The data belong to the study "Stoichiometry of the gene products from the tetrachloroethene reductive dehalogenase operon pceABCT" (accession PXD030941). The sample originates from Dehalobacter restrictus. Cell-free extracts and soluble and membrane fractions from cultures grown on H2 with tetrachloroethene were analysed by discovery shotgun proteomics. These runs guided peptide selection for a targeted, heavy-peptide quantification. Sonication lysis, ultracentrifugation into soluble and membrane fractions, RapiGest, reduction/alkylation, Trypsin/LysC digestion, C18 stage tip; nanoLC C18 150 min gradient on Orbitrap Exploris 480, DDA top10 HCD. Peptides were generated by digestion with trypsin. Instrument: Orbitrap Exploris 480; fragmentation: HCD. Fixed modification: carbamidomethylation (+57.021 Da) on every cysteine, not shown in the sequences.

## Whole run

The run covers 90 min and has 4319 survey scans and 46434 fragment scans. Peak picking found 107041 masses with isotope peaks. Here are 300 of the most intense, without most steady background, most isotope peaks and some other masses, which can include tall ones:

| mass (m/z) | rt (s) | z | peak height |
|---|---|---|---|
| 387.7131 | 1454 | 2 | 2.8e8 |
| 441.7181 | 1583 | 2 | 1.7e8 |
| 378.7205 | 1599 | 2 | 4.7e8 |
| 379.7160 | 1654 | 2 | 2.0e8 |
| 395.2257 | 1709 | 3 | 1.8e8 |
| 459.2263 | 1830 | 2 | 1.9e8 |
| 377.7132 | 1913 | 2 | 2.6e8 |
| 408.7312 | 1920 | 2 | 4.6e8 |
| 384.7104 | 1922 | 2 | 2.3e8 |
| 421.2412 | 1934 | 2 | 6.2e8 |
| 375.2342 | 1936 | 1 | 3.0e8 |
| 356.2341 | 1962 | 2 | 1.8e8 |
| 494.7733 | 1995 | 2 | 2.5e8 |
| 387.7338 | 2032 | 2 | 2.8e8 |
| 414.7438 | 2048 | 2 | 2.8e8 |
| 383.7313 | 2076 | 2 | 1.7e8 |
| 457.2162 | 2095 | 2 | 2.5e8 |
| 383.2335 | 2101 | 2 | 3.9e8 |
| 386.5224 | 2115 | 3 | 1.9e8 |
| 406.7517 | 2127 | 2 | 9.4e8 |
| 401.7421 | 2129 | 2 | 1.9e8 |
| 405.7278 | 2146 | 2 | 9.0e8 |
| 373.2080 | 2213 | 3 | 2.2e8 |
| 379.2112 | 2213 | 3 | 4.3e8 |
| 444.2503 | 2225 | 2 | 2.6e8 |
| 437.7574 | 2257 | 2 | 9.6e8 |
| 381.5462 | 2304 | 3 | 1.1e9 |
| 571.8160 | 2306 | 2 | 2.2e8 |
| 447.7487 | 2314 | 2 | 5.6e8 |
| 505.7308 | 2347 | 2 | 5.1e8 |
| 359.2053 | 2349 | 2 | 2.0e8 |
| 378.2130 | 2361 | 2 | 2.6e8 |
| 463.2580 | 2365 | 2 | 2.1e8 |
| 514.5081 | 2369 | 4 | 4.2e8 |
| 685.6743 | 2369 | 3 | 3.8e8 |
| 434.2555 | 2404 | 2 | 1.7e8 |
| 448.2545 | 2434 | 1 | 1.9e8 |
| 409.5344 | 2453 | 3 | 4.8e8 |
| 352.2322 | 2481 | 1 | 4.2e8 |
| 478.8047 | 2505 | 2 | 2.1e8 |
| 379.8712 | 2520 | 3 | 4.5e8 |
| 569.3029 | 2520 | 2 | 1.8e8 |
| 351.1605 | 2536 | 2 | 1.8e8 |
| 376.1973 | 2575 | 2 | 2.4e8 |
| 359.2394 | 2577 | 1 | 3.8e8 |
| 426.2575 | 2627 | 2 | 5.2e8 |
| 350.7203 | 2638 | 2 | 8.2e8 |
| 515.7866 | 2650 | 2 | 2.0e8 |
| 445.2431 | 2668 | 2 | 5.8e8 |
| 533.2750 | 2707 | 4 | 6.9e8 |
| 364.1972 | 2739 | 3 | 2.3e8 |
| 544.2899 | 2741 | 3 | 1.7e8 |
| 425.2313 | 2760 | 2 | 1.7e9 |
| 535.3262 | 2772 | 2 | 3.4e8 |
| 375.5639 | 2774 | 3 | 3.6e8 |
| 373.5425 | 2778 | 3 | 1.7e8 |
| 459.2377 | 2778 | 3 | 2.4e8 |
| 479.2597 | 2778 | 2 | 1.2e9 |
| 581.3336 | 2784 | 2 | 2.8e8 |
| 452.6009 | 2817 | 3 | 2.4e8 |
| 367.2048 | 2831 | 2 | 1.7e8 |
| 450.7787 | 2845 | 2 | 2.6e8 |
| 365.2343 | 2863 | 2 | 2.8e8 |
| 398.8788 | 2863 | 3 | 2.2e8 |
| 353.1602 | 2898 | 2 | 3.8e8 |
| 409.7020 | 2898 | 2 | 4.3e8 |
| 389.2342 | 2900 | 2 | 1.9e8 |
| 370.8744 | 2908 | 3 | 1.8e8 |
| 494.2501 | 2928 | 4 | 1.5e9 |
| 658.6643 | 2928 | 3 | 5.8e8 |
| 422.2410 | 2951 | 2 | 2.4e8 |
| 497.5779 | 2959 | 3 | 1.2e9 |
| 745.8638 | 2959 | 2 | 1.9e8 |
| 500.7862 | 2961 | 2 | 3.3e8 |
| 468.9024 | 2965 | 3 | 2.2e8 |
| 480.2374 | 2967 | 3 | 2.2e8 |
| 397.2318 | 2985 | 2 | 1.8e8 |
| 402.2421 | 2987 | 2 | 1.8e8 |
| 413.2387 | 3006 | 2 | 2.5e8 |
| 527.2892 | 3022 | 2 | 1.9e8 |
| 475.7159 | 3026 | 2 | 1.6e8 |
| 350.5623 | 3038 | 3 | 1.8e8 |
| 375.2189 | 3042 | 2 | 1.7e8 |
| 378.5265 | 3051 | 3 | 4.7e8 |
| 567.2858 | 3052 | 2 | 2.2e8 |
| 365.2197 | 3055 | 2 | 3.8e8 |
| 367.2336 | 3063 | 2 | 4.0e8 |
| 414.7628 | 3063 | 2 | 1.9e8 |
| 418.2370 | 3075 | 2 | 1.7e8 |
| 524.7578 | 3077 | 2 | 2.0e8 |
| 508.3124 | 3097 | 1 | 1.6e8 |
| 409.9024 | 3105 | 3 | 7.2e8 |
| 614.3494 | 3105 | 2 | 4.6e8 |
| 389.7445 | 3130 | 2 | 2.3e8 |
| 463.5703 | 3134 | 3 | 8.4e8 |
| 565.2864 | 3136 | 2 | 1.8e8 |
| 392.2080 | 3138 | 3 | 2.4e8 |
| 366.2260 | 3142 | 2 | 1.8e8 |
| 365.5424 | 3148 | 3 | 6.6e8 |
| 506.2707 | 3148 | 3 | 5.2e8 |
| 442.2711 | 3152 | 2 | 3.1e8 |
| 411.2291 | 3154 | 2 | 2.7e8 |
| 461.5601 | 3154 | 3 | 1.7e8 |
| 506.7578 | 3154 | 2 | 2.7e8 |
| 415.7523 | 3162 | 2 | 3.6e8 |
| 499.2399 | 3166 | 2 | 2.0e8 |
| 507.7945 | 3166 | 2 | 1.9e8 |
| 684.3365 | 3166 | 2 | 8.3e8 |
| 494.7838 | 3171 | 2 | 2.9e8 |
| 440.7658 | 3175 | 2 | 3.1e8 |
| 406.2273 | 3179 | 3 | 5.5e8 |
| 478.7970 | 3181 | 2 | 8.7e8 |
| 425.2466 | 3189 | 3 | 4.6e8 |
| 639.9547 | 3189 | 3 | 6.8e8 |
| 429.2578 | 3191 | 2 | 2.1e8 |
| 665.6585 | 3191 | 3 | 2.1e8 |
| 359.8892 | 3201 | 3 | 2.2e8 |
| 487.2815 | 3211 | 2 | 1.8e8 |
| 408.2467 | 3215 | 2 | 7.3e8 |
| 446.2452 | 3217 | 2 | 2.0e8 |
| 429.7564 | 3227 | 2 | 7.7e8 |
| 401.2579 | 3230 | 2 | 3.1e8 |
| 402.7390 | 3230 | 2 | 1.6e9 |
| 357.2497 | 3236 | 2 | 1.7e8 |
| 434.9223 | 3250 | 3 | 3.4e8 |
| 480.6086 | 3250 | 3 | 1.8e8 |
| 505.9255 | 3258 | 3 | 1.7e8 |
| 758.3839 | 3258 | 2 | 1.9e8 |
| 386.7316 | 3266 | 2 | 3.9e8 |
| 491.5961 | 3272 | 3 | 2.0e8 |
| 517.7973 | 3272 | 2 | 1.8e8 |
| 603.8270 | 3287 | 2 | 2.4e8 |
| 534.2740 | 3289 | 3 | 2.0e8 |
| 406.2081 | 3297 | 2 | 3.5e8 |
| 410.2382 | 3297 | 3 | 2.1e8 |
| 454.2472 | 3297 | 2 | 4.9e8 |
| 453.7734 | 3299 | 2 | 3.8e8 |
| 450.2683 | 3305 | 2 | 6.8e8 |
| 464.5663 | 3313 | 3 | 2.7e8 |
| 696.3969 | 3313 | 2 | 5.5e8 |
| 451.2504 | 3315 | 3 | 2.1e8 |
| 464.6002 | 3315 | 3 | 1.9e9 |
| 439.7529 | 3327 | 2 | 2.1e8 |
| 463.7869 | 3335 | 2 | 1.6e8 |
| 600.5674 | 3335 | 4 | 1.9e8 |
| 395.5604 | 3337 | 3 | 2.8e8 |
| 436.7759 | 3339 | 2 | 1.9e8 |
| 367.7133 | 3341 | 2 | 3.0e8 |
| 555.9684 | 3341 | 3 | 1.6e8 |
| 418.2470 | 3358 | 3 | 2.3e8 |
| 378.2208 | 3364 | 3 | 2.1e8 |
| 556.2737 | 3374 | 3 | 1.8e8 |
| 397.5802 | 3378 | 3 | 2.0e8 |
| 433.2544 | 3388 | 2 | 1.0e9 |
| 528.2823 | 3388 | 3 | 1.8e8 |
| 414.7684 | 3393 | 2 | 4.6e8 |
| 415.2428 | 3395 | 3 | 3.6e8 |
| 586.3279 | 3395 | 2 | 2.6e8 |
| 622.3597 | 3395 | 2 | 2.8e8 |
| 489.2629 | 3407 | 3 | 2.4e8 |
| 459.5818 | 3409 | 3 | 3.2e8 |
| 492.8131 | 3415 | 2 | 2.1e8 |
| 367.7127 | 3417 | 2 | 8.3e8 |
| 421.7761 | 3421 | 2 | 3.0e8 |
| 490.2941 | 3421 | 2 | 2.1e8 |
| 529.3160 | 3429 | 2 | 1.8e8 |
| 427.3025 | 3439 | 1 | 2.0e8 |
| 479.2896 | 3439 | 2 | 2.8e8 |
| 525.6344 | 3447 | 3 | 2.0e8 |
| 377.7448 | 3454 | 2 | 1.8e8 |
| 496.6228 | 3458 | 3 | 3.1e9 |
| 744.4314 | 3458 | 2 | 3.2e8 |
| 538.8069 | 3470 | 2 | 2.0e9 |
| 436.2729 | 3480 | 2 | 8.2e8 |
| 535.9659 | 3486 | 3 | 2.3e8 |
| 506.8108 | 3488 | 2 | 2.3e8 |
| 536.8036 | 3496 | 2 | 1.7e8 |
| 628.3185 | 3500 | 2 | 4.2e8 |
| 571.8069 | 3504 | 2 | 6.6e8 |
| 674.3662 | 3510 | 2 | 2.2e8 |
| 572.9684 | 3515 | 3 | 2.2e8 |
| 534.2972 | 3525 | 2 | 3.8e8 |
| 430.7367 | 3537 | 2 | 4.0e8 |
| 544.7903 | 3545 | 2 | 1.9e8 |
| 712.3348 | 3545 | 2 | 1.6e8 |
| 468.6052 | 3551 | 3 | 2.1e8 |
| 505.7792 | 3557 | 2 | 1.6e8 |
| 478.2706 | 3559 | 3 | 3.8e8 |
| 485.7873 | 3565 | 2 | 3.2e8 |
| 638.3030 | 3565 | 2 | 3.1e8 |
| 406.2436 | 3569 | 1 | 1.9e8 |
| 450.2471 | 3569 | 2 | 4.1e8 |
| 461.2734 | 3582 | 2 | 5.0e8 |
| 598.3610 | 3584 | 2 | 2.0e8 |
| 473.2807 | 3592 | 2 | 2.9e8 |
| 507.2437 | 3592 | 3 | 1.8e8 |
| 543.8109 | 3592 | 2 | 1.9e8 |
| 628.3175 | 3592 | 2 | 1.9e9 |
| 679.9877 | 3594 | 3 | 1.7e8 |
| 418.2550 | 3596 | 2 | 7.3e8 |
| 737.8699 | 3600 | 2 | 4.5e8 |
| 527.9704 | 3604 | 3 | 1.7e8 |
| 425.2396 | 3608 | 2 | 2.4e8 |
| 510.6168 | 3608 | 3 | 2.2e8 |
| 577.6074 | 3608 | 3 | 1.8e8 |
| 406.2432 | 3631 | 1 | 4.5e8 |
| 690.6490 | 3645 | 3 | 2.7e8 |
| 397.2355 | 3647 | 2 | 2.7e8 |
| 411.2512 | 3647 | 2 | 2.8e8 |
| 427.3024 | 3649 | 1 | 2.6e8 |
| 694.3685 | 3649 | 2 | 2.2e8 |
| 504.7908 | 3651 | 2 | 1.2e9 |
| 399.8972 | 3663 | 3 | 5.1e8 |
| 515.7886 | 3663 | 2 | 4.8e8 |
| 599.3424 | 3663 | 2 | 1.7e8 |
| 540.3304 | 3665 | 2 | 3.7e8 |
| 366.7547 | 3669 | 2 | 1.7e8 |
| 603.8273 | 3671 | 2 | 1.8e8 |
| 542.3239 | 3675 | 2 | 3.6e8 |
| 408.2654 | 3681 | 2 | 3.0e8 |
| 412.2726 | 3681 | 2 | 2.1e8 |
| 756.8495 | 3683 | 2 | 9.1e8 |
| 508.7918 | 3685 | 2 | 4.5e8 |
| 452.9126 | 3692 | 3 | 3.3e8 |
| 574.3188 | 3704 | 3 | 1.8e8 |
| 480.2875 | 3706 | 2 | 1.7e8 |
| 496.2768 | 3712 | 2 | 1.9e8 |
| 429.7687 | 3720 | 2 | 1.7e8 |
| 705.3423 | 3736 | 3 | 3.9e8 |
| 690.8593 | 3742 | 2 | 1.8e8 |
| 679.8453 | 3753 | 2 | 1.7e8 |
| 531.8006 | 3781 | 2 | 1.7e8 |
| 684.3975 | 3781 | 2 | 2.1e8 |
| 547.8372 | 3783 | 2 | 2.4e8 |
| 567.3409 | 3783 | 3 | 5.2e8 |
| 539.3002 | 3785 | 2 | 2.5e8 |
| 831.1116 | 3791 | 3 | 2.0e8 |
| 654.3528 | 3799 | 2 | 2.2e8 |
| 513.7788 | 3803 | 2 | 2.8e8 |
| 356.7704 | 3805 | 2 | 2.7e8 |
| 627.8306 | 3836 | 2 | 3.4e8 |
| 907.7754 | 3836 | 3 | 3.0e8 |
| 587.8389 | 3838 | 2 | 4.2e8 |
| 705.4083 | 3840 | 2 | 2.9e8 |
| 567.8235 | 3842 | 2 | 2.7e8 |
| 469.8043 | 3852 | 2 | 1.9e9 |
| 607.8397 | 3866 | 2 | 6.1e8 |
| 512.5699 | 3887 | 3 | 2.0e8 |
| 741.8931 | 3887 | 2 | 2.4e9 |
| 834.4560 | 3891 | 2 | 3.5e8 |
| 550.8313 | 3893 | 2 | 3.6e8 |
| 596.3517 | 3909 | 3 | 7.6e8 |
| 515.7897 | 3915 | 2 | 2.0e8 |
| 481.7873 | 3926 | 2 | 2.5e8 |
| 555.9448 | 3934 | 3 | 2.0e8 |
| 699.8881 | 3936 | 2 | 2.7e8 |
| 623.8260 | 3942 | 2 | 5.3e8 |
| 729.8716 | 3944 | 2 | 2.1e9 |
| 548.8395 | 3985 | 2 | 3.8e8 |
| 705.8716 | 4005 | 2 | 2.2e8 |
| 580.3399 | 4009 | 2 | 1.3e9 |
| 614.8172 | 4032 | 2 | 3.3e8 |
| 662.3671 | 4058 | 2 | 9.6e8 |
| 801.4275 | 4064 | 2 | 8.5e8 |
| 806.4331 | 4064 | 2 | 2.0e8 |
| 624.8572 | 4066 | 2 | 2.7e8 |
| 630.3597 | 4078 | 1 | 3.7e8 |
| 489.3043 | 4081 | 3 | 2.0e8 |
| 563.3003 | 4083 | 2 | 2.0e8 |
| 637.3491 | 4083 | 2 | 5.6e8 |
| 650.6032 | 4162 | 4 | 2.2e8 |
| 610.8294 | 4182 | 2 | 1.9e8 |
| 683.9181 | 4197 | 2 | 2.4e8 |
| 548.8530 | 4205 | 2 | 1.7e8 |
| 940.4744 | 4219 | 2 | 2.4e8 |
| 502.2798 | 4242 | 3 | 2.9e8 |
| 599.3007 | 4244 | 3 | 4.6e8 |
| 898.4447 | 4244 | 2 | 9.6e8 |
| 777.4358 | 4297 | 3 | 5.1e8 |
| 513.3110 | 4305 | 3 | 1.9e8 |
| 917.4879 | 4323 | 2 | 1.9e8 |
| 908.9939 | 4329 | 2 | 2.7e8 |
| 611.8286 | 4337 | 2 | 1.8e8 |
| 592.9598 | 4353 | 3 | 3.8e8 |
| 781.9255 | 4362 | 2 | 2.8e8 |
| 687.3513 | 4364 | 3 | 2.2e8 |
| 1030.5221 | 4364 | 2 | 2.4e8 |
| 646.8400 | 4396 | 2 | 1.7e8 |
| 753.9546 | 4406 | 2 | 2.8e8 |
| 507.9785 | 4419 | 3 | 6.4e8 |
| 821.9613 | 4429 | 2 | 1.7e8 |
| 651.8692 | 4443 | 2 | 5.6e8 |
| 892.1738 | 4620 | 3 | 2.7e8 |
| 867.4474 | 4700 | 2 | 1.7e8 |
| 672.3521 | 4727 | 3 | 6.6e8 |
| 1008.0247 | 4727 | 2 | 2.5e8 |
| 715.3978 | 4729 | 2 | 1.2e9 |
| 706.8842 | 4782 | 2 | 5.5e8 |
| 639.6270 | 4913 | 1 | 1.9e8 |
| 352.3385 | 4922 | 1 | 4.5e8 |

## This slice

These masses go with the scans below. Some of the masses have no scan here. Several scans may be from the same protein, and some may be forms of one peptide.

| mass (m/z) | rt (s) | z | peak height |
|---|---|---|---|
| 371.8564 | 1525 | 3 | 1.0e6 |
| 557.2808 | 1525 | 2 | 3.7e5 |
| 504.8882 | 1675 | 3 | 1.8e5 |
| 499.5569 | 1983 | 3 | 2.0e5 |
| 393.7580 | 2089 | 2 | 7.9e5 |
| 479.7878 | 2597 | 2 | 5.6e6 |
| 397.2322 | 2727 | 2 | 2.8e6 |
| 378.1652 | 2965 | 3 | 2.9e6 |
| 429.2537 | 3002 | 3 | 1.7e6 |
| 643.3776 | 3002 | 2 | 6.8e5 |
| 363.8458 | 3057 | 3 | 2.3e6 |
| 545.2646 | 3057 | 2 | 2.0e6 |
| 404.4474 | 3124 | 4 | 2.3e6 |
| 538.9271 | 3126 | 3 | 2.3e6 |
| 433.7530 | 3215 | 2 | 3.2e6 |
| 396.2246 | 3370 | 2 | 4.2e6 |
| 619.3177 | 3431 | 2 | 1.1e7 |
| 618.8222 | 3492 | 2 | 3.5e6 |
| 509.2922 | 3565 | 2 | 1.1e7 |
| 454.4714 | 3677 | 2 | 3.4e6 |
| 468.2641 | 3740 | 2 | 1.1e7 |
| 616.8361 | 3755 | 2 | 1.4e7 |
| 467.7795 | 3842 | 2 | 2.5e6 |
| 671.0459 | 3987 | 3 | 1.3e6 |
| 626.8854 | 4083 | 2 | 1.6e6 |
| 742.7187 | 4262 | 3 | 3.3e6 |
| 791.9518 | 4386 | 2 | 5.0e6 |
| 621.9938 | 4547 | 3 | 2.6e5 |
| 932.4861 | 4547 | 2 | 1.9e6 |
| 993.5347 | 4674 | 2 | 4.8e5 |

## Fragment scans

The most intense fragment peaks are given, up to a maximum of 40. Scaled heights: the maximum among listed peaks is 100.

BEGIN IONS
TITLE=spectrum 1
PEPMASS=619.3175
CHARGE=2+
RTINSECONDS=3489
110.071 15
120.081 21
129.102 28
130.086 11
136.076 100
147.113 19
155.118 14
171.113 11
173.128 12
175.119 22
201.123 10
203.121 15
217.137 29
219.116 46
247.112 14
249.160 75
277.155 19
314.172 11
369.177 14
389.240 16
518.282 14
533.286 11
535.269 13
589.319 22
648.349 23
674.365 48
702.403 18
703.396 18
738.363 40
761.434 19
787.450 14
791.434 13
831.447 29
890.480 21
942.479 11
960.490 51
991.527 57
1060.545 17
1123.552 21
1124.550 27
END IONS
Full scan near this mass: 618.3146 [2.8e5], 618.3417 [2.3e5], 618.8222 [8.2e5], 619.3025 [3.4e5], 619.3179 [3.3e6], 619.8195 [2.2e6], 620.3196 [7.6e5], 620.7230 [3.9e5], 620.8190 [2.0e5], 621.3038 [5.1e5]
Best match: IYEELAELEK at M+1 (90%)
Ion assignments:
ion	m/z
y1	147.113
y3	389.240
y4	518.282
y5	589.319
y6	702.403
y7	831.447
y8	960.490
y9	1123.552
b2	277.155
y1-H2O	129.102
y1-NH3	130.086
y8-H2O	942.479
a2	249.160
ELA internal	314.172
imm(Y)	136.076
y9 iso1	1124.550

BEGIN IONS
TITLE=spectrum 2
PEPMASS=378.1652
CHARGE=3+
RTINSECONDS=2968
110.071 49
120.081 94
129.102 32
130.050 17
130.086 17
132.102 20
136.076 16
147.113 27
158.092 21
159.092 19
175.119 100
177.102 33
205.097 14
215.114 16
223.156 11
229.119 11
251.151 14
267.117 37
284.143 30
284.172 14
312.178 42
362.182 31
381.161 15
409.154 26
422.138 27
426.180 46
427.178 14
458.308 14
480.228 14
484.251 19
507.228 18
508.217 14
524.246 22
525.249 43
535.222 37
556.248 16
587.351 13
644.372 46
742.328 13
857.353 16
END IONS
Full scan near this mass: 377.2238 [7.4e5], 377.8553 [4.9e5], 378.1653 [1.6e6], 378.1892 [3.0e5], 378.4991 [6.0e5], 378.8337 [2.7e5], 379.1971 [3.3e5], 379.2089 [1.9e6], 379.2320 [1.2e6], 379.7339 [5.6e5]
Best match: AGFDWEDHR (99%)
Ion assignments:
ion	m/z
y1	175.119
y2	312.178
y4	556.248
y5	742.328
y6	857.353
y1-NH3	158.092
imm(H)	110.071
imm(F)	120.081
imm(W)	159.092

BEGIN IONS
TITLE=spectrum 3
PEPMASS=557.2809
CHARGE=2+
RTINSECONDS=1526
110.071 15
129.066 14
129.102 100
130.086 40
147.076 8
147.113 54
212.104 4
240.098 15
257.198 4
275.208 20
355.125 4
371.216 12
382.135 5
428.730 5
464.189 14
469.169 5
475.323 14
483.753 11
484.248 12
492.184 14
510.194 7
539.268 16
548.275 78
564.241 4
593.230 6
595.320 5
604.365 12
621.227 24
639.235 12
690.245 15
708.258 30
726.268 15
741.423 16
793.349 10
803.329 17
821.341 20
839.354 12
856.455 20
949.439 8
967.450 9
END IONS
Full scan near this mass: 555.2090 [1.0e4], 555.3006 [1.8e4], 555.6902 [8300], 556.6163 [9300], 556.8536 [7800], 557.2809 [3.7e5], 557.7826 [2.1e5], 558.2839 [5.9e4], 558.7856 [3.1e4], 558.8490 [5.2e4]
Best match: EQDHESLKK (99%)
Ion assignments:
ion	m/z
y1	147.113
y2	275.208
y4	475.323
y5	604.365
y6	741.423
y6++	371.216
y7	856.455
y7++	428.730
b4	510.194
b5	639.235
b6	726.268
b7	839.354
b8	967.450
y1-H2O	129.102
y1-NH3	130.086
y2-H2O	257.198
y8-H2O++	483.753
y8-NH3++	484.248
b2-H2O	240.098
b3-H2O	355.125
b4-H2O	492.184
b5-H2O	621.227
b6-H2O	708.258
b7-H2O	821.341
b8-H2O	949.439
parent-H2O++	548.275
DHE internal	382.135
DHES internal	469.169
imm(H)	110.071

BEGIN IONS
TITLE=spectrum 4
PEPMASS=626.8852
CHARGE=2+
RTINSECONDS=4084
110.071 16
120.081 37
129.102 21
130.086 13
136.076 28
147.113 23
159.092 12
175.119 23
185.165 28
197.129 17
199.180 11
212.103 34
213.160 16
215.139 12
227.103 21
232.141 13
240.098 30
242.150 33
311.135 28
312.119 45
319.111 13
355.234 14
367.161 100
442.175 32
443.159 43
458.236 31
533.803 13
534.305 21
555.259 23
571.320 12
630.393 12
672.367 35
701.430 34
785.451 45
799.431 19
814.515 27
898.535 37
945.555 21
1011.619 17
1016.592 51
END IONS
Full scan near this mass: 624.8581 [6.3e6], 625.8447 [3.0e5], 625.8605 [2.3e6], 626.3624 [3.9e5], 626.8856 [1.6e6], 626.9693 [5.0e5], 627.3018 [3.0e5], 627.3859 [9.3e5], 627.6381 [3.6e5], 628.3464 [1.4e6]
Best match: AAVLLITLGPER (99%)
Ion assignments:
ion	m/z
y1	175.119
y4	458.236
y5	571.320
y6	672.367
y7	785.451
y8	898.535
y9	1011.619
b3	242.150
b4	355.234

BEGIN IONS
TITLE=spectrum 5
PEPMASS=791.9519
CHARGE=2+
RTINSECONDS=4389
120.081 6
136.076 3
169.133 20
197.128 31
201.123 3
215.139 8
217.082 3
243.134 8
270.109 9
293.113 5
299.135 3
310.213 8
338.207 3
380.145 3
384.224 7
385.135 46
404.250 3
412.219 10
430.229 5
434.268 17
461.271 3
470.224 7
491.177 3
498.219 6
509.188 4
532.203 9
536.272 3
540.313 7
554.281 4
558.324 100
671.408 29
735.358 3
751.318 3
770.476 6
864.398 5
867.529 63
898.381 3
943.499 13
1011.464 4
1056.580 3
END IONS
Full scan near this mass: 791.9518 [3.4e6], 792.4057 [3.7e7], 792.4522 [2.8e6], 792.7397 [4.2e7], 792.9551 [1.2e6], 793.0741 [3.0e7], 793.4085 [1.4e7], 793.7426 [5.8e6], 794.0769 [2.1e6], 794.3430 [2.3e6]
Best match: QITLALPGFPIAEGR (50%); alternatively something else (50%)
Ion assignments:
ion	m/z
y9	943.499
y10	1056.580
imm(F)	120.081
Another precursor seems to contribute: ELLSEYEFPGDDIPVIPGSGLK (3+), giving b2 243.134, y4 404.250, y5 461.271, y6 558.324, y7 671.408, b6 735.358, y8 770.476, b7 864.398, y9 867.529, b8 1011.464

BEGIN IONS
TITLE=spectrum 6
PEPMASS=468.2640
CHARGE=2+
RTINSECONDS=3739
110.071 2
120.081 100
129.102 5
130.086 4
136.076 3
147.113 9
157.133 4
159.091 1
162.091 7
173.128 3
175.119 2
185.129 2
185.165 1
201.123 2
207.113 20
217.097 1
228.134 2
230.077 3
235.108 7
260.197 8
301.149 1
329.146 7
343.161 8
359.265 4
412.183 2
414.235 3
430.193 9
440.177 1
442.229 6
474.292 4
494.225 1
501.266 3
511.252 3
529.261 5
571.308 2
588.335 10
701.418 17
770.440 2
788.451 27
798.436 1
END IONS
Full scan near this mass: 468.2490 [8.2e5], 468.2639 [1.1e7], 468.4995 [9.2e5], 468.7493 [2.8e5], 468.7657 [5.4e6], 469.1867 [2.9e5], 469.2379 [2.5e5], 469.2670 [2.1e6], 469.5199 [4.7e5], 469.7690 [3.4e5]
Best match: FSLNDVIK (99%)
Ion assignments:
ion	m/z
y1	147.113
y2	260.197
y3	359.265
y4	474.292
y5	588.335
y6	701.418
y7	788.451
b2	235.108
y1-H2O	129.102
y1-NH3	130.086
y5-NH3	571.308
y7-H2O	770.440
b2-H2O	217.097
a2	207.113
SL-CO internal	173.128
SL internal	201.123
LN internal	228.134
ND internal	230.077
NDV internal	329.146
LND internal	343.161
SLND internal	430.193
LNDV internal	442.229
imm(F)	120.081

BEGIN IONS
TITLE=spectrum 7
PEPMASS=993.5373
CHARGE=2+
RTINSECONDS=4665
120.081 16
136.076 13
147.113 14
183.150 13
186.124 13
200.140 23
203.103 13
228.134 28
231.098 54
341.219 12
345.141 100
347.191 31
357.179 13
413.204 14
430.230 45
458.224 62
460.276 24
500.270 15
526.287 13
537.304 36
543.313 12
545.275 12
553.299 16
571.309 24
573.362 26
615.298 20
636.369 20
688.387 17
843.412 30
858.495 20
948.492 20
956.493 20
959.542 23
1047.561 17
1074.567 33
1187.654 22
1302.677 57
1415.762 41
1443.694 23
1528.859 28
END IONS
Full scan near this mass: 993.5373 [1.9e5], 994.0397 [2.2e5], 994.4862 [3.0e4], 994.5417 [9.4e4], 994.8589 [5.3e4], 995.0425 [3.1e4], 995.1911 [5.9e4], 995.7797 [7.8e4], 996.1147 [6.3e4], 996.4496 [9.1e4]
Best match: TENILLDLDTGLDLIAEK (99%)
Ion assignments:
ion	m/z
y1	147.113
y3	347.191
y4	460.276
y5	573.362
y6	688.387
y8	858.495
y9	959.542
y10	1074.567
y11	1187.654
y12	1302.677
y13	1415.762
y14	1528.859
b2	231.098
b3	345.141
b4	458.224
b5	571.309
b5-H2O	553.299
a2	203.103
a4	430.230
a5	543.313
NI-CO internal	200.140
NI internal	228.134
NIL internal	341.219
ENI internal	357.179

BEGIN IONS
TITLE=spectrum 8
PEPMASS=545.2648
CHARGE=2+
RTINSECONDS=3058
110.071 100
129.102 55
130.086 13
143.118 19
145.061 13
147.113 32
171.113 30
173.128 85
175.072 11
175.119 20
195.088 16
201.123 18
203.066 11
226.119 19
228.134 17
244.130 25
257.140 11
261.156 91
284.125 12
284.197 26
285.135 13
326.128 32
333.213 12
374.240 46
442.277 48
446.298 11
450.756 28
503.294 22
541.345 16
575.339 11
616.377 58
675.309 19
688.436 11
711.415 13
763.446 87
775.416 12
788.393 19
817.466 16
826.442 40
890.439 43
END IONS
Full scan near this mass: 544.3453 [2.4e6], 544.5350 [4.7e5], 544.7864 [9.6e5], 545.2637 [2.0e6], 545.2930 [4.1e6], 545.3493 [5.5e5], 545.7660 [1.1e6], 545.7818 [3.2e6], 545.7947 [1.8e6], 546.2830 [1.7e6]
Best match: DSVIDEFHK (99%)
Ion assignments:
ion	m/z
y1	147.113
y5	675.309
y6	788.393
b2	203.066
y1-H2O	129.102
y1-NH3	130.086
b3-H2O	284.125
a2	175.072
imm(H)	110.071
Another precursor seems to contribute: SIDSM(ox)VPIGR (2+), giving y1 175.119, b2 201.123, y4 442.277, y5 541.345, y7 775.416, y8 890.439

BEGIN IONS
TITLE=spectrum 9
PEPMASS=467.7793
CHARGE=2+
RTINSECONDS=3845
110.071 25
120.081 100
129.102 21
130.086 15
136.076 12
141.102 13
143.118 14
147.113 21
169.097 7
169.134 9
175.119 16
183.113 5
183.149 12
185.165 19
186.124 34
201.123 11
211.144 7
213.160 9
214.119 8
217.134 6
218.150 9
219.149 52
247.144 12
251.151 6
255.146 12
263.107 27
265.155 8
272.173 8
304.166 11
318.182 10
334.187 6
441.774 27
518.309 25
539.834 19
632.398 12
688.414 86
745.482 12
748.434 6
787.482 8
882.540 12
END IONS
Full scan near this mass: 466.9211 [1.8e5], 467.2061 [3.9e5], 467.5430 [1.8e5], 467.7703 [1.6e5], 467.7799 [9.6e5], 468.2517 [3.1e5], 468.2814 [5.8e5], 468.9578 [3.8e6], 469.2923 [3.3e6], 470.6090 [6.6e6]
Best match: FVGIFVPR (99%)
Ion assignments:
ion	m/z
y1	175.119
y2	272.173
y4	518.309
y6	688.414
y7	787.482
b2	247.144
b3	304.166
y2-NH3	255.146
a2	219.149
GIF internal	318.182
imm(F)	120.081

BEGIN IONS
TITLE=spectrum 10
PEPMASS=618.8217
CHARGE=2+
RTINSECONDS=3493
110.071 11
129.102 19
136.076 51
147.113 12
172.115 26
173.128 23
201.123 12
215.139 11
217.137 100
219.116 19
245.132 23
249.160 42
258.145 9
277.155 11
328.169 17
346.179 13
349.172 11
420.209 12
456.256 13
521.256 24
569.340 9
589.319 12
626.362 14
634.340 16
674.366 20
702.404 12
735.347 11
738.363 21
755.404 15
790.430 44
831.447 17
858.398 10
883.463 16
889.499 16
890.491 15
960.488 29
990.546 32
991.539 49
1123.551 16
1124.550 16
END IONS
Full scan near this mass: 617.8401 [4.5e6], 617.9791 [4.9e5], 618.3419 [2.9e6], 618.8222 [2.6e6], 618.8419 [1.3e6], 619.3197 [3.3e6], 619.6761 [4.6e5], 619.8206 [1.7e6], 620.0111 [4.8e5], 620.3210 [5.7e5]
Best match: IYEELAELEK (99%)
Ion assignments:
ion	m/z
y1	147.113
y5	589.319
y6	702.404
y7	831.447
y8	960.488
y9	1123.551
b2	277.155
y1-H2O	129.102
y2-H2O	258.145
a2	249.160
imm(Y)	136.076
y9 iso1	1124.550
Another precursor seems to contribute: MITVGVITASDK (2+), giving b2 245.132, b3 346.179, y3 349.172, y4 420.209, y5 521.256, y6 634.340, y8 790.430, y9 889.499, y10 990.546

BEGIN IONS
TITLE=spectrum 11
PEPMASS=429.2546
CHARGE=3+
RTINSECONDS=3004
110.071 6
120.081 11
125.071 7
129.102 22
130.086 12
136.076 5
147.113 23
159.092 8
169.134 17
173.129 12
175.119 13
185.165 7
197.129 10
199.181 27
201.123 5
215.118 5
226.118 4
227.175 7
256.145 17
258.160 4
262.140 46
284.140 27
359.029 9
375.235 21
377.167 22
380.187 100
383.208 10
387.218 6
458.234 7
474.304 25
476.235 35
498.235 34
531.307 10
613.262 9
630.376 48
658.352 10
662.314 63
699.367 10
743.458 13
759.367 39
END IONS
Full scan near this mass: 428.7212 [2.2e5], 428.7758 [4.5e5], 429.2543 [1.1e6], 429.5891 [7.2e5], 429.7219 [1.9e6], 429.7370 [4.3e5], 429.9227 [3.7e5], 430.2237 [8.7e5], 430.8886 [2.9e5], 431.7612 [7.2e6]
Best match: KLEEAGAIVISR (85%); alternatively something else (15%)
Ion assignments:
ion	m/z
y1	175.119
y3	375.235
y4	474.304
b7	699.367
Another precursor seems to contribute: VPWVDDK (2+), giving y1 147.113, b2 197.129, y2 262.140, y3 377.167, b3 383.208, y4 476.235, y5 662.314, y6 759.367

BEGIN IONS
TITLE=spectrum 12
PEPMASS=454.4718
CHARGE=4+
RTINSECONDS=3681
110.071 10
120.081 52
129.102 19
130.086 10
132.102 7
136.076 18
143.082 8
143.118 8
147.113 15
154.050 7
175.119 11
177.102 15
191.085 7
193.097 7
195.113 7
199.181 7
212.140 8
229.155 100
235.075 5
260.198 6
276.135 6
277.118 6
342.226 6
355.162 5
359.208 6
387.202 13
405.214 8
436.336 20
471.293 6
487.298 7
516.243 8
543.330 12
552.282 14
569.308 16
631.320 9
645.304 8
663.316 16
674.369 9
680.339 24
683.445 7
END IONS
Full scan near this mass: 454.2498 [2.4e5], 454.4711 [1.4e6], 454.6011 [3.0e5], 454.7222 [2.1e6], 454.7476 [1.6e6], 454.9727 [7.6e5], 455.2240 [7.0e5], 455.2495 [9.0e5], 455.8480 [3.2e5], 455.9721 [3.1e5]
Best match: no reliable match

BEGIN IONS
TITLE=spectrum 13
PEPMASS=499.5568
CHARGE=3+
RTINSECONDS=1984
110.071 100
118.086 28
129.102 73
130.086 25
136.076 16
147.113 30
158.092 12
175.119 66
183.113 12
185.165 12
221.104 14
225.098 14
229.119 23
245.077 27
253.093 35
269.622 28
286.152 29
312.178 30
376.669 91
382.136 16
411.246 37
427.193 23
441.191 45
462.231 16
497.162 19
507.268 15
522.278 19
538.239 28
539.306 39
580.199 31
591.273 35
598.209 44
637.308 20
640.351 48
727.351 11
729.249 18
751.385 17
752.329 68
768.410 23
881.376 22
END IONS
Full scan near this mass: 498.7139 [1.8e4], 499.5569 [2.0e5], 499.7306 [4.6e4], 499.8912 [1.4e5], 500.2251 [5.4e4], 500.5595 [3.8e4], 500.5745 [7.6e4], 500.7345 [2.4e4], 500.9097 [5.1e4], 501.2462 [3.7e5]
Best match: DHEDTMQTQVHR (99%)
Ion assignments:
ion	m/z
y1	175.119
y2	312.178
y3	411.246
y4	539.306
y5	640.351
y6	768.410
b2	253.093
b3	382.136
b4	497.162
b5	598.209
b6	729.249
y1-NH3	158.092
y4-NH3	522.278
y6-NH3	751.385
b5-H2O	580.199
a2	225.098
ED internal	245.077
imm(H)	110.071

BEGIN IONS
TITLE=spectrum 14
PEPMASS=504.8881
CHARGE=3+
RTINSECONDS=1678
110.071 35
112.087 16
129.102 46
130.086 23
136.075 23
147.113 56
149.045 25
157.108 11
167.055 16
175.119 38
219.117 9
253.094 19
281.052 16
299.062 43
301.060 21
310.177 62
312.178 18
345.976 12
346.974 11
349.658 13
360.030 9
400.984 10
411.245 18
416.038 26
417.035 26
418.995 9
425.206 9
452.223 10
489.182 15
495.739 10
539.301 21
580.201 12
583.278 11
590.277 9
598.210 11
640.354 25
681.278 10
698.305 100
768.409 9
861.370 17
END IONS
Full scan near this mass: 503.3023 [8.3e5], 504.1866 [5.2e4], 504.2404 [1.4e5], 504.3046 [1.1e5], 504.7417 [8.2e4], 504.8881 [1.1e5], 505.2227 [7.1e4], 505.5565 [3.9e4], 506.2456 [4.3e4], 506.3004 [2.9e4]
Compared with scan 13, the neutral mass is about 15.99 Da heavier. Recurring here: scan 13's b2, b5, y1, y2, y3, y4, y5 and y6.
Best match: DHEDTM(ox)QTQVHR (99%)
Ion assignments:
ion	m/z
y1	175.119
y2	312.178
y3	411.245
y4	539.301
y5	640.354
y6	768.409
b2	253.094
b5	598.210
y1-H2O	157.108
b5-H2O	580.201
imm(H)	110.071
imm(R-NH3)	112.087
Another precursor seems to contribute: RHMGTDYK (2+), giving y1 147.113, y2 310.177, b3 425.206, b5 583.278, b6 698.305, b7 861.370

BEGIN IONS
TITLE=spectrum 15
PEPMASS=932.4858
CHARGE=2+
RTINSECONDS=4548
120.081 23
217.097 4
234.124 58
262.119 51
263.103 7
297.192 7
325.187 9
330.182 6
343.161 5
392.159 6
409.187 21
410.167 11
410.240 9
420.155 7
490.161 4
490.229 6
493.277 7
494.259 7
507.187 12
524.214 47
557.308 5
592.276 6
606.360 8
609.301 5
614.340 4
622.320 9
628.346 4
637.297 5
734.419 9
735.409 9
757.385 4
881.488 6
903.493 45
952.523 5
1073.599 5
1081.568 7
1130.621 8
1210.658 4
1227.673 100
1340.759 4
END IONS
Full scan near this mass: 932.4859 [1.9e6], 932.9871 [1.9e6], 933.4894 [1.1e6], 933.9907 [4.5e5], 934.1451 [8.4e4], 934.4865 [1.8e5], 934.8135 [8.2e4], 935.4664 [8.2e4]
Best match: NFFDIPGGLPALQFAEK (99%)
Ion assignments:
ion	m/z
y4	494.259
y5	622.320
y6	735.409
y8	903.493
y10	1073.599
y11	1130.621
y12	1227.673
y12++	614.340
y13	1340.759
b2	262.119
b3	409.187
b4	524.214
b5	637.297
b3-NH3	392.159
b4-NH3	507.187
a2	234.124
a5	609.301
FD internal	263.103
IPGG internal	325.187
PALQ internal	410.240
PGGLPA internal	493.277
PALQF internal	557.308
PALQFA internal	628.346
imm(F)	120.081

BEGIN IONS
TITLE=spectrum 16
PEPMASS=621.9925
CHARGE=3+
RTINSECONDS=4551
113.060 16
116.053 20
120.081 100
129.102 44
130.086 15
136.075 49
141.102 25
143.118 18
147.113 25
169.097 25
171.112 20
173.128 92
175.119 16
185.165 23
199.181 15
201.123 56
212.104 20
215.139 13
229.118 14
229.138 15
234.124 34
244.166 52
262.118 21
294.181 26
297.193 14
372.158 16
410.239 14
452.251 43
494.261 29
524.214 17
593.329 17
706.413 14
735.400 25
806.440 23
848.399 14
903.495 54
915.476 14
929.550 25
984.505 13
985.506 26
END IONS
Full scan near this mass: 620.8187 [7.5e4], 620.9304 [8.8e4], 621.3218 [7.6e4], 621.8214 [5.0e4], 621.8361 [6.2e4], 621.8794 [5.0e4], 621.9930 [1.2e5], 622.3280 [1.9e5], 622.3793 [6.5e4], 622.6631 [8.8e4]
Same neutral mass as scan 15, at another charge and at about the same time. The peaks in common include scan 15's b2, b4, y4, y6 and y8.
Best match: NFFDIPGGLPALQFAEK (99%)
Ion assignments:
ion	m/z
y1	147.113
y4	494.261
y6	735.400
y7	806.440
y8	903.495
y8++	452.251
b2	262.118
b4	524.214
b8	848.399
y1-H2O	129.102
y1-NH3	130.086
a2	234.124
PGG internal	212.104
PALQ internal	410.239
imm(F)	120.081

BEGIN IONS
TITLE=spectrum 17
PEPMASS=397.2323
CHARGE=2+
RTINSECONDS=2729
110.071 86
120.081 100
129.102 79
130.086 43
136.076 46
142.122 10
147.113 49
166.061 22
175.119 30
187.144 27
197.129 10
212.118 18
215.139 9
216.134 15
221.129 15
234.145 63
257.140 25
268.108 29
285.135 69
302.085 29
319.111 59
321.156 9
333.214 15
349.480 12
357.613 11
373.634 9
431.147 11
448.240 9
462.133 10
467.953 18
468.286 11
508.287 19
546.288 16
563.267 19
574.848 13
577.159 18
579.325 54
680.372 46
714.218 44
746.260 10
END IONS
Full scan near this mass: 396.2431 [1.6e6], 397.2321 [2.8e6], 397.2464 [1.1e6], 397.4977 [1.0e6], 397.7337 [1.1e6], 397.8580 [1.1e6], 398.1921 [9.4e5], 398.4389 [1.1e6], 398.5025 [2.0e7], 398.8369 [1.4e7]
Best match: ITAGLYR (80%); alternatively something else (20%)
Ion assignments:
ion	m/z
y1	175.119
y4	508.287
y5	579.325
y6	680.372
b2	215.139
y2-NH3	321.156
b2-H2O	197.129
a2	187.144
imm(Y)	136.076

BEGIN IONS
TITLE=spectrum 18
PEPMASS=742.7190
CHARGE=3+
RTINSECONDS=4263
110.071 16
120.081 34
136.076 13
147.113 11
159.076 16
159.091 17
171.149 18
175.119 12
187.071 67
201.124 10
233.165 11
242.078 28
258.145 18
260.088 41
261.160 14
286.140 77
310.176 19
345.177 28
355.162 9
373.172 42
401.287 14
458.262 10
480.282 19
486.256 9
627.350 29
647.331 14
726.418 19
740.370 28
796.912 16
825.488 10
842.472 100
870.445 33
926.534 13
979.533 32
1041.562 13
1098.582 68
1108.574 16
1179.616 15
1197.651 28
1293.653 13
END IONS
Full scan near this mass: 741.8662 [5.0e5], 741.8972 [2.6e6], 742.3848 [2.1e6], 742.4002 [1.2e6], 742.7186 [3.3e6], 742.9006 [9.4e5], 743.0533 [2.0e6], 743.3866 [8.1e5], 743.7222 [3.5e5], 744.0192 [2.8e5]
Best match: GSDLIFLWNAEHPAASDLIR at M+1 (99%)
Ion assignments:
ion	m/z
y1	175.119
y3	401.287
y8	842.472
y9	979.533
y10	1108.574
y11	1179.616
y12	1293.653
y12++	647.331
y13++	740.370
y14++	796.912
y15++	870.445
b3	260.088
b4	373.172
b5	486.256
b3-H2O	242.078
b4-H2O	355.162
a4	345.177
a5	458.262
AS internal	159.076
IF-CO internal	233.165
IF internal	261.160
imm(H)	110.071
imm(F)	120.081
imm(W)	159.091

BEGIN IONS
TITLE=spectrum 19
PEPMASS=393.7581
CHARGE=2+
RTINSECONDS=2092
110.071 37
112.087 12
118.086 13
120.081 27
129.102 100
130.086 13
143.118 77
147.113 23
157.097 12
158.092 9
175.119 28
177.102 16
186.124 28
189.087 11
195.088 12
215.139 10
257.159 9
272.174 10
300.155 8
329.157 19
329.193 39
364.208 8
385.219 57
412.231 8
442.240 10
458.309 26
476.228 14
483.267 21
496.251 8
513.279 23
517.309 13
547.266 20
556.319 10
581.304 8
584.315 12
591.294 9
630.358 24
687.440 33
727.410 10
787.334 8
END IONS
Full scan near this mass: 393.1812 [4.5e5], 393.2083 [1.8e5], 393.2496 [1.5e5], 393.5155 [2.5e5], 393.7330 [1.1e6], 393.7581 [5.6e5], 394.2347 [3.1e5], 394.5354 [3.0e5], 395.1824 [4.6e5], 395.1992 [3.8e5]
Best match: VGEIIKK (85%); alternatively something else (15%)
Ion assignments:
ion	m/z
y1	147.113
y6	687.440
b2	157.097
y1-NH3	130.086
a2	129.102
GEI internal	300.155

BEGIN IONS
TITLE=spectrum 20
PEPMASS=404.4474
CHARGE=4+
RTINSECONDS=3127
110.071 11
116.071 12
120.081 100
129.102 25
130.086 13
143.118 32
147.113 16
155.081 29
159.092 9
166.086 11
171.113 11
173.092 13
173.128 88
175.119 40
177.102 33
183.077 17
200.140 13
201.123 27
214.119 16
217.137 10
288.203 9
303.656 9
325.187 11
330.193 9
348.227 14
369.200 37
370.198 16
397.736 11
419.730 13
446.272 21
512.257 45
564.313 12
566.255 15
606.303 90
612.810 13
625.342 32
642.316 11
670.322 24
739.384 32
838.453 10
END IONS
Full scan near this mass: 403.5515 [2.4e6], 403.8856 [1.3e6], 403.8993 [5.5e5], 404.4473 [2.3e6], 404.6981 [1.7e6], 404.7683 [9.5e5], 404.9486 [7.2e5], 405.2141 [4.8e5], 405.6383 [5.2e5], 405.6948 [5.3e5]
Best match: AGFDWEDHRGPLSK (90%)
Ion assignments:
ion	m/z
y1	147.113
y7++	397.736
y10++	612.810
y11++	670.322
y1-H2O	129.102
y1-NH3	130.086
imm(H)	110.071
imm(F)	120.081
imm(W)	159.092

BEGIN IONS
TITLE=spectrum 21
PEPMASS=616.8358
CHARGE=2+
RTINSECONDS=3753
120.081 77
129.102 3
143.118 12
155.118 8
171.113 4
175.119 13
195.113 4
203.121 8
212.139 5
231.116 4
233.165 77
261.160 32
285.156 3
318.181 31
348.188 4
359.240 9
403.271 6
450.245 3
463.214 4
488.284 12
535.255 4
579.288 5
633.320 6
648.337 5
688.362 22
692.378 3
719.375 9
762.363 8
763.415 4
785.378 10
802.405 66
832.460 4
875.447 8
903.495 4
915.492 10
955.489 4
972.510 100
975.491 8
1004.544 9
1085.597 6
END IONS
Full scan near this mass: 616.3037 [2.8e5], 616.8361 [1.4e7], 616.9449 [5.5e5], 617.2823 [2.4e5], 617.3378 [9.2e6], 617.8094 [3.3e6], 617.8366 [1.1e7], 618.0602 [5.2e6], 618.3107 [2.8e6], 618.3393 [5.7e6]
Best match: FLGINAEEALR (99%)
Ion assignments:
ion	m/z
y1	175.119
y3	359.240
y4	488.284
y6	688.362
y7	802.405
y8	915.492
y9	972.510
y10	1085.597
b2	261.160
b3	318.181
y7-NH3	785.378
y9-NH3	955.489
a2	233.165
LG-CO internal	143.118
LG internal	171.113
GIN internal	285.156
imm(F)	120.081

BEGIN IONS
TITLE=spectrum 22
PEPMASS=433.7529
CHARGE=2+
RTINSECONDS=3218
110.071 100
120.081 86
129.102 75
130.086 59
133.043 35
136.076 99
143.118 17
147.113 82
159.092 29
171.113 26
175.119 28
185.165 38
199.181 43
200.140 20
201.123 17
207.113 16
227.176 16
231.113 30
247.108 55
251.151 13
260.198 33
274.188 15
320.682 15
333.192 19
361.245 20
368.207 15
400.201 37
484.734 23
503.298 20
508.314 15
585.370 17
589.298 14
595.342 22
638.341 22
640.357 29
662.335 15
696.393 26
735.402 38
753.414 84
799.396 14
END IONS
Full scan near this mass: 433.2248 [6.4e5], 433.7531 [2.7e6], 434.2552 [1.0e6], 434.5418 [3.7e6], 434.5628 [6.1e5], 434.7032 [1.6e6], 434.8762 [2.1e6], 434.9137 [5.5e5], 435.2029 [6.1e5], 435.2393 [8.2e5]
Best match: LGTSFTLK (99%)
Ion assignments:
ion	m/z
y1	147.113
y2	260.198
y3	361.245
y4	508.314
y5	595.342
y6	696.393
y7	753.414
b2	171.113
y1-H2O	129.102
y1-NH3	130.086
y7-H2O	735.402
y7-H2O++	368.207
b6-H2O	589.298
a2	143.118
imm(F)	120.081

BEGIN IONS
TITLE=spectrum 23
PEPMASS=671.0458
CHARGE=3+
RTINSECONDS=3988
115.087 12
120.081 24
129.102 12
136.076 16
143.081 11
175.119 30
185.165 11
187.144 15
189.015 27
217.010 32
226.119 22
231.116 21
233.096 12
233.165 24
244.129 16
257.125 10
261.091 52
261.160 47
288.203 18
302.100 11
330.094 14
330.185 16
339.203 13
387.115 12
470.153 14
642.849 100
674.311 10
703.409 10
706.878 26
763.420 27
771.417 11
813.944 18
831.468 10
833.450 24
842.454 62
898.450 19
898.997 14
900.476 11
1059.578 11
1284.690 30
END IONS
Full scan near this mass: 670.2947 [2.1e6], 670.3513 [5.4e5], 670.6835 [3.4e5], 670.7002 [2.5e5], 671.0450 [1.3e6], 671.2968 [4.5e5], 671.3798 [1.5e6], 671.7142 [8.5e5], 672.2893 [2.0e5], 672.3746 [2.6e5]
Best match: AATILGSLPQDLQAEVTKR (90%)
Ion assignments:
ion	m/z
y1	175.119
y6	703.409
y7	831.468
y9	1059.578
y11	1284.690
y11++	642.849
y14++	771.417
b2	143.081
b3	244.129
b3-H2O	226.119
b4-H2O	339.203
a2	115.087

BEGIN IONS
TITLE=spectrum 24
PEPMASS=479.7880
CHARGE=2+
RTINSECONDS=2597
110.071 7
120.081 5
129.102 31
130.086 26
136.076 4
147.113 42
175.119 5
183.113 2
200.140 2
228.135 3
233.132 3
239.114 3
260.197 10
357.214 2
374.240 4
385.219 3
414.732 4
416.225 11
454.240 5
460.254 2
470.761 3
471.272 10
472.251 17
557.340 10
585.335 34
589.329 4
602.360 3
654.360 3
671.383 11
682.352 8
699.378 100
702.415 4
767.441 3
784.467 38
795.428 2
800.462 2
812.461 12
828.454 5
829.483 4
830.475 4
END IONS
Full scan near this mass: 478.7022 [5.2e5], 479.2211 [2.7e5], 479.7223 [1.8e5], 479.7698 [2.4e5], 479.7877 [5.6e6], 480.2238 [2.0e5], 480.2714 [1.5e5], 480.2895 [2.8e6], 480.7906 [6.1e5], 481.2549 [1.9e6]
Best match: REVSLNIK (99%)
Ion assignments:
ion	m/z
y1	147.113
y2	260.197
y3	374.240
b3	385.219
b4	472.251
b5	585.335
b6	699.378
b7	812.461
y1-H2O	129.102
y1-NH3	130.086
y3-NH3	357.214
b4-H2O	454.240
b6-NH3	682.352
b7-NH3	795.428
a5	557.340
a6	671.383
a7	784.467
parent-NH3++	471.272
LN-CO internal	200.140
LN internal	228.135

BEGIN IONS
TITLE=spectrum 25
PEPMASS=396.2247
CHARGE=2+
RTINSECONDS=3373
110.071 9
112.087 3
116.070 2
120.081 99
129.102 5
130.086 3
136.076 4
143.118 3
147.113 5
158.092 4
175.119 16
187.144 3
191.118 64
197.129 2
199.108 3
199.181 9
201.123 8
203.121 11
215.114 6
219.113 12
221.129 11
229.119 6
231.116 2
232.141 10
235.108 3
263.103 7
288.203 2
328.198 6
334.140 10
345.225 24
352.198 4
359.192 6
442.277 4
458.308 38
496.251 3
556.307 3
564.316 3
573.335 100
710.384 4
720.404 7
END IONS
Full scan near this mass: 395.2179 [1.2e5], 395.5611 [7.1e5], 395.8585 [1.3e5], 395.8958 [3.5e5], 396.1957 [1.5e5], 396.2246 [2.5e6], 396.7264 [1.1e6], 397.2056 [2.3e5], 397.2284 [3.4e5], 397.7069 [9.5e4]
Best match: AFDIIGR (99%)
Ion assignments:
ion	m/z
y1	175.119
y2	232.141
y3	345.225
y4	458.308
y5	573.335
y6	720.404
b2	219.113
b3	334.140
y1-NH3	158.092
y2-NH3	215.114
y3-NH3	328.198
y5-NH3	556.307
a2	191.118
DI-CO internal	201.123
DI internal	229.119
FD-CO internal	235.108
FD internal	263.103
imm(R-NH3)	112.087
imm(F)	120.081

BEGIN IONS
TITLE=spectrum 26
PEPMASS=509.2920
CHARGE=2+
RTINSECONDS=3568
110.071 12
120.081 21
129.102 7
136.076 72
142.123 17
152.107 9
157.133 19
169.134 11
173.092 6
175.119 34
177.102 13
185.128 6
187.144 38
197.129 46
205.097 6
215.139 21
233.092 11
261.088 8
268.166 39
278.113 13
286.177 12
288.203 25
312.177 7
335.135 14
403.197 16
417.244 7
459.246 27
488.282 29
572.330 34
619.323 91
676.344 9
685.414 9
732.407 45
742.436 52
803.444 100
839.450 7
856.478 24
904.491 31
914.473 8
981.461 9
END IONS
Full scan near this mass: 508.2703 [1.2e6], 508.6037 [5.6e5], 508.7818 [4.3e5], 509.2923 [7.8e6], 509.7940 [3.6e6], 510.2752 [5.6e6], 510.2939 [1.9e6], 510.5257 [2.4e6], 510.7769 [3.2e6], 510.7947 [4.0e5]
Best match: LTAIMAELR (99%)
Ion assignments:
ion	m/z
y1	175.119
y2	288.203
y3	417.244
y4	488.282
y5	619.323
y6	732.407
y7	803.444
y8	904.491
b2	215.139
b3	286.177
b2-H2O	197.129
b3-H2O	268.166
a2	187.144
AI-CO internal	157.133
TA internal	173.092
AI internal	185.128

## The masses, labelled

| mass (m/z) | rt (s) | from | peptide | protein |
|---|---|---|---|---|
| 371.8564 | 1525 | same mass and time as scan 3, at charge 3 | EQDHESLKK | mazG |
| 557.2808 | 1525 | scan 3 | EQDHESLKK | mazG |
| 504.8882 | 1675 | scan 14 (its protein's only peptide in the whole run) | DHEDTM(ox)QTQVHR | pknB (rests on one peptide) |
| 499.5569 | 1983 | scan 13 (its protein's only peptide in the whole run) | DHEDTMQTQVHR | pknB (rests on one peptide) |
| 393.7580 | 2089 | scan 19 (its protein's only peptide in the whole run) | VGEIIKK | TetR family transcriptional regulator (A0A857DJK4) (rests on one peptide) |
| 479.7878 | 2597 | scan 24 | REVSLNIK | - |
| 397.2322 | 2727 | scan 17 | ITAGLYR (uncertain) | mazG, if the peptide is right |
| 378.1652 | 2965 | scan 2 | AGFDWEDHR | mazG |
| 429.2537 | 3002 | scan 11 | KLEEAGAIVISR | fliG |
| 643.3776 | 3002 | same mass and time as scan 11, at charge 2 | KLEEAGAIVISR | fliG |
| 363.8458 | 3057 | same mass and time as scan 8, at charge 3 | DSVIDEFHK | fliG |
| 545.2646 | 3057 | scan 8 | DSVIDEFHK | fliG |
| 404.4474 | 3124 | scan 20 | AGFDWEDHRGPLSK | mazG |
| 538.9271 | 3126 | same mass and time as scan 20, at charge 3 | AGFDWEDHRGPLSK | mazG |
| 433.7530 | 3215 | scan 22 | LGTSFTLK | mazG |
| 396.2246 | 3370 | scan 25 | AFDIIGR | fliG |
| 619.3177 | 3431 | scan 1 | IYEELAELEK at M+1 | mazG |
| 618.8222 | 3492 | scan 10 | IYEELAELEK | mazG |
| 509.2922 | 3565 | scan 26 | LTAIMAELR | mazG |
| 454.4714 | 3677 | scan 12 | not assigned | - |
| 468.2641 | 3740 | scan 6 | FSLNDVIK | mazG |
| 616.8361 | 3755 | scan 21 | FLGINAEEALR | mazG |
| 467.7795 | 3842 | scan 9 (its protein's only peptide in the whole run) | FVGIFVPR | Amino acid adenylation domain-containing protein (A0A857DK15) (rests on one peptide) |
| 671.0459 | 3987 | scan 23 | AATILGSLPQDLQAEVTKR | fliG |
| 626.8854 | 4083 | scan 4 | AAVLLITLGPER | fliG |
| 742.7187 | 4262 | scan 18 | GSDLIFLWNAEHPAASDLIR at M+1 | mazG |
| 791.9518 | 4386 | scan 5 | QITLALPGFPIAEGR (uncertain) | mazG, if the peptide is right |
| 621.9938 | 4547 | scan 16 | NFFDIPGGLPALQFAEK | mazG |
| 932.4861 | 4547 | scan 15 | NFFDIPGGLPALQFAEK | mazG |
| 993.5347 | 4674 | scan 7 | TENILLDLDTGLDLIAEK | mazG |

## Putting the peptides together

- Scans 1, 2, 3, 6, 7, 10, 15, 16, 18, 20, 21, 22 and 26: 11 peptides of Nucleoside triphosphate pyrophosphohydrolase (mazG, A0A857DFU8). These scans cover residues 28-47, 62-79, 111-118, 132-140, 150-158, 203-210, 260-276, 284-307 and 332-342 of its 389 residues. Scans 5 and 17 may belong here too.
- Scans 4, 8, 11, 23 and 25: 5 peptides of Flagellar motor switch protein FliG (fliG, A0A857DLA4). These scans cover residues 12-23, 55-63, 92-98, 143-161 and 316-327 of its 335 residues.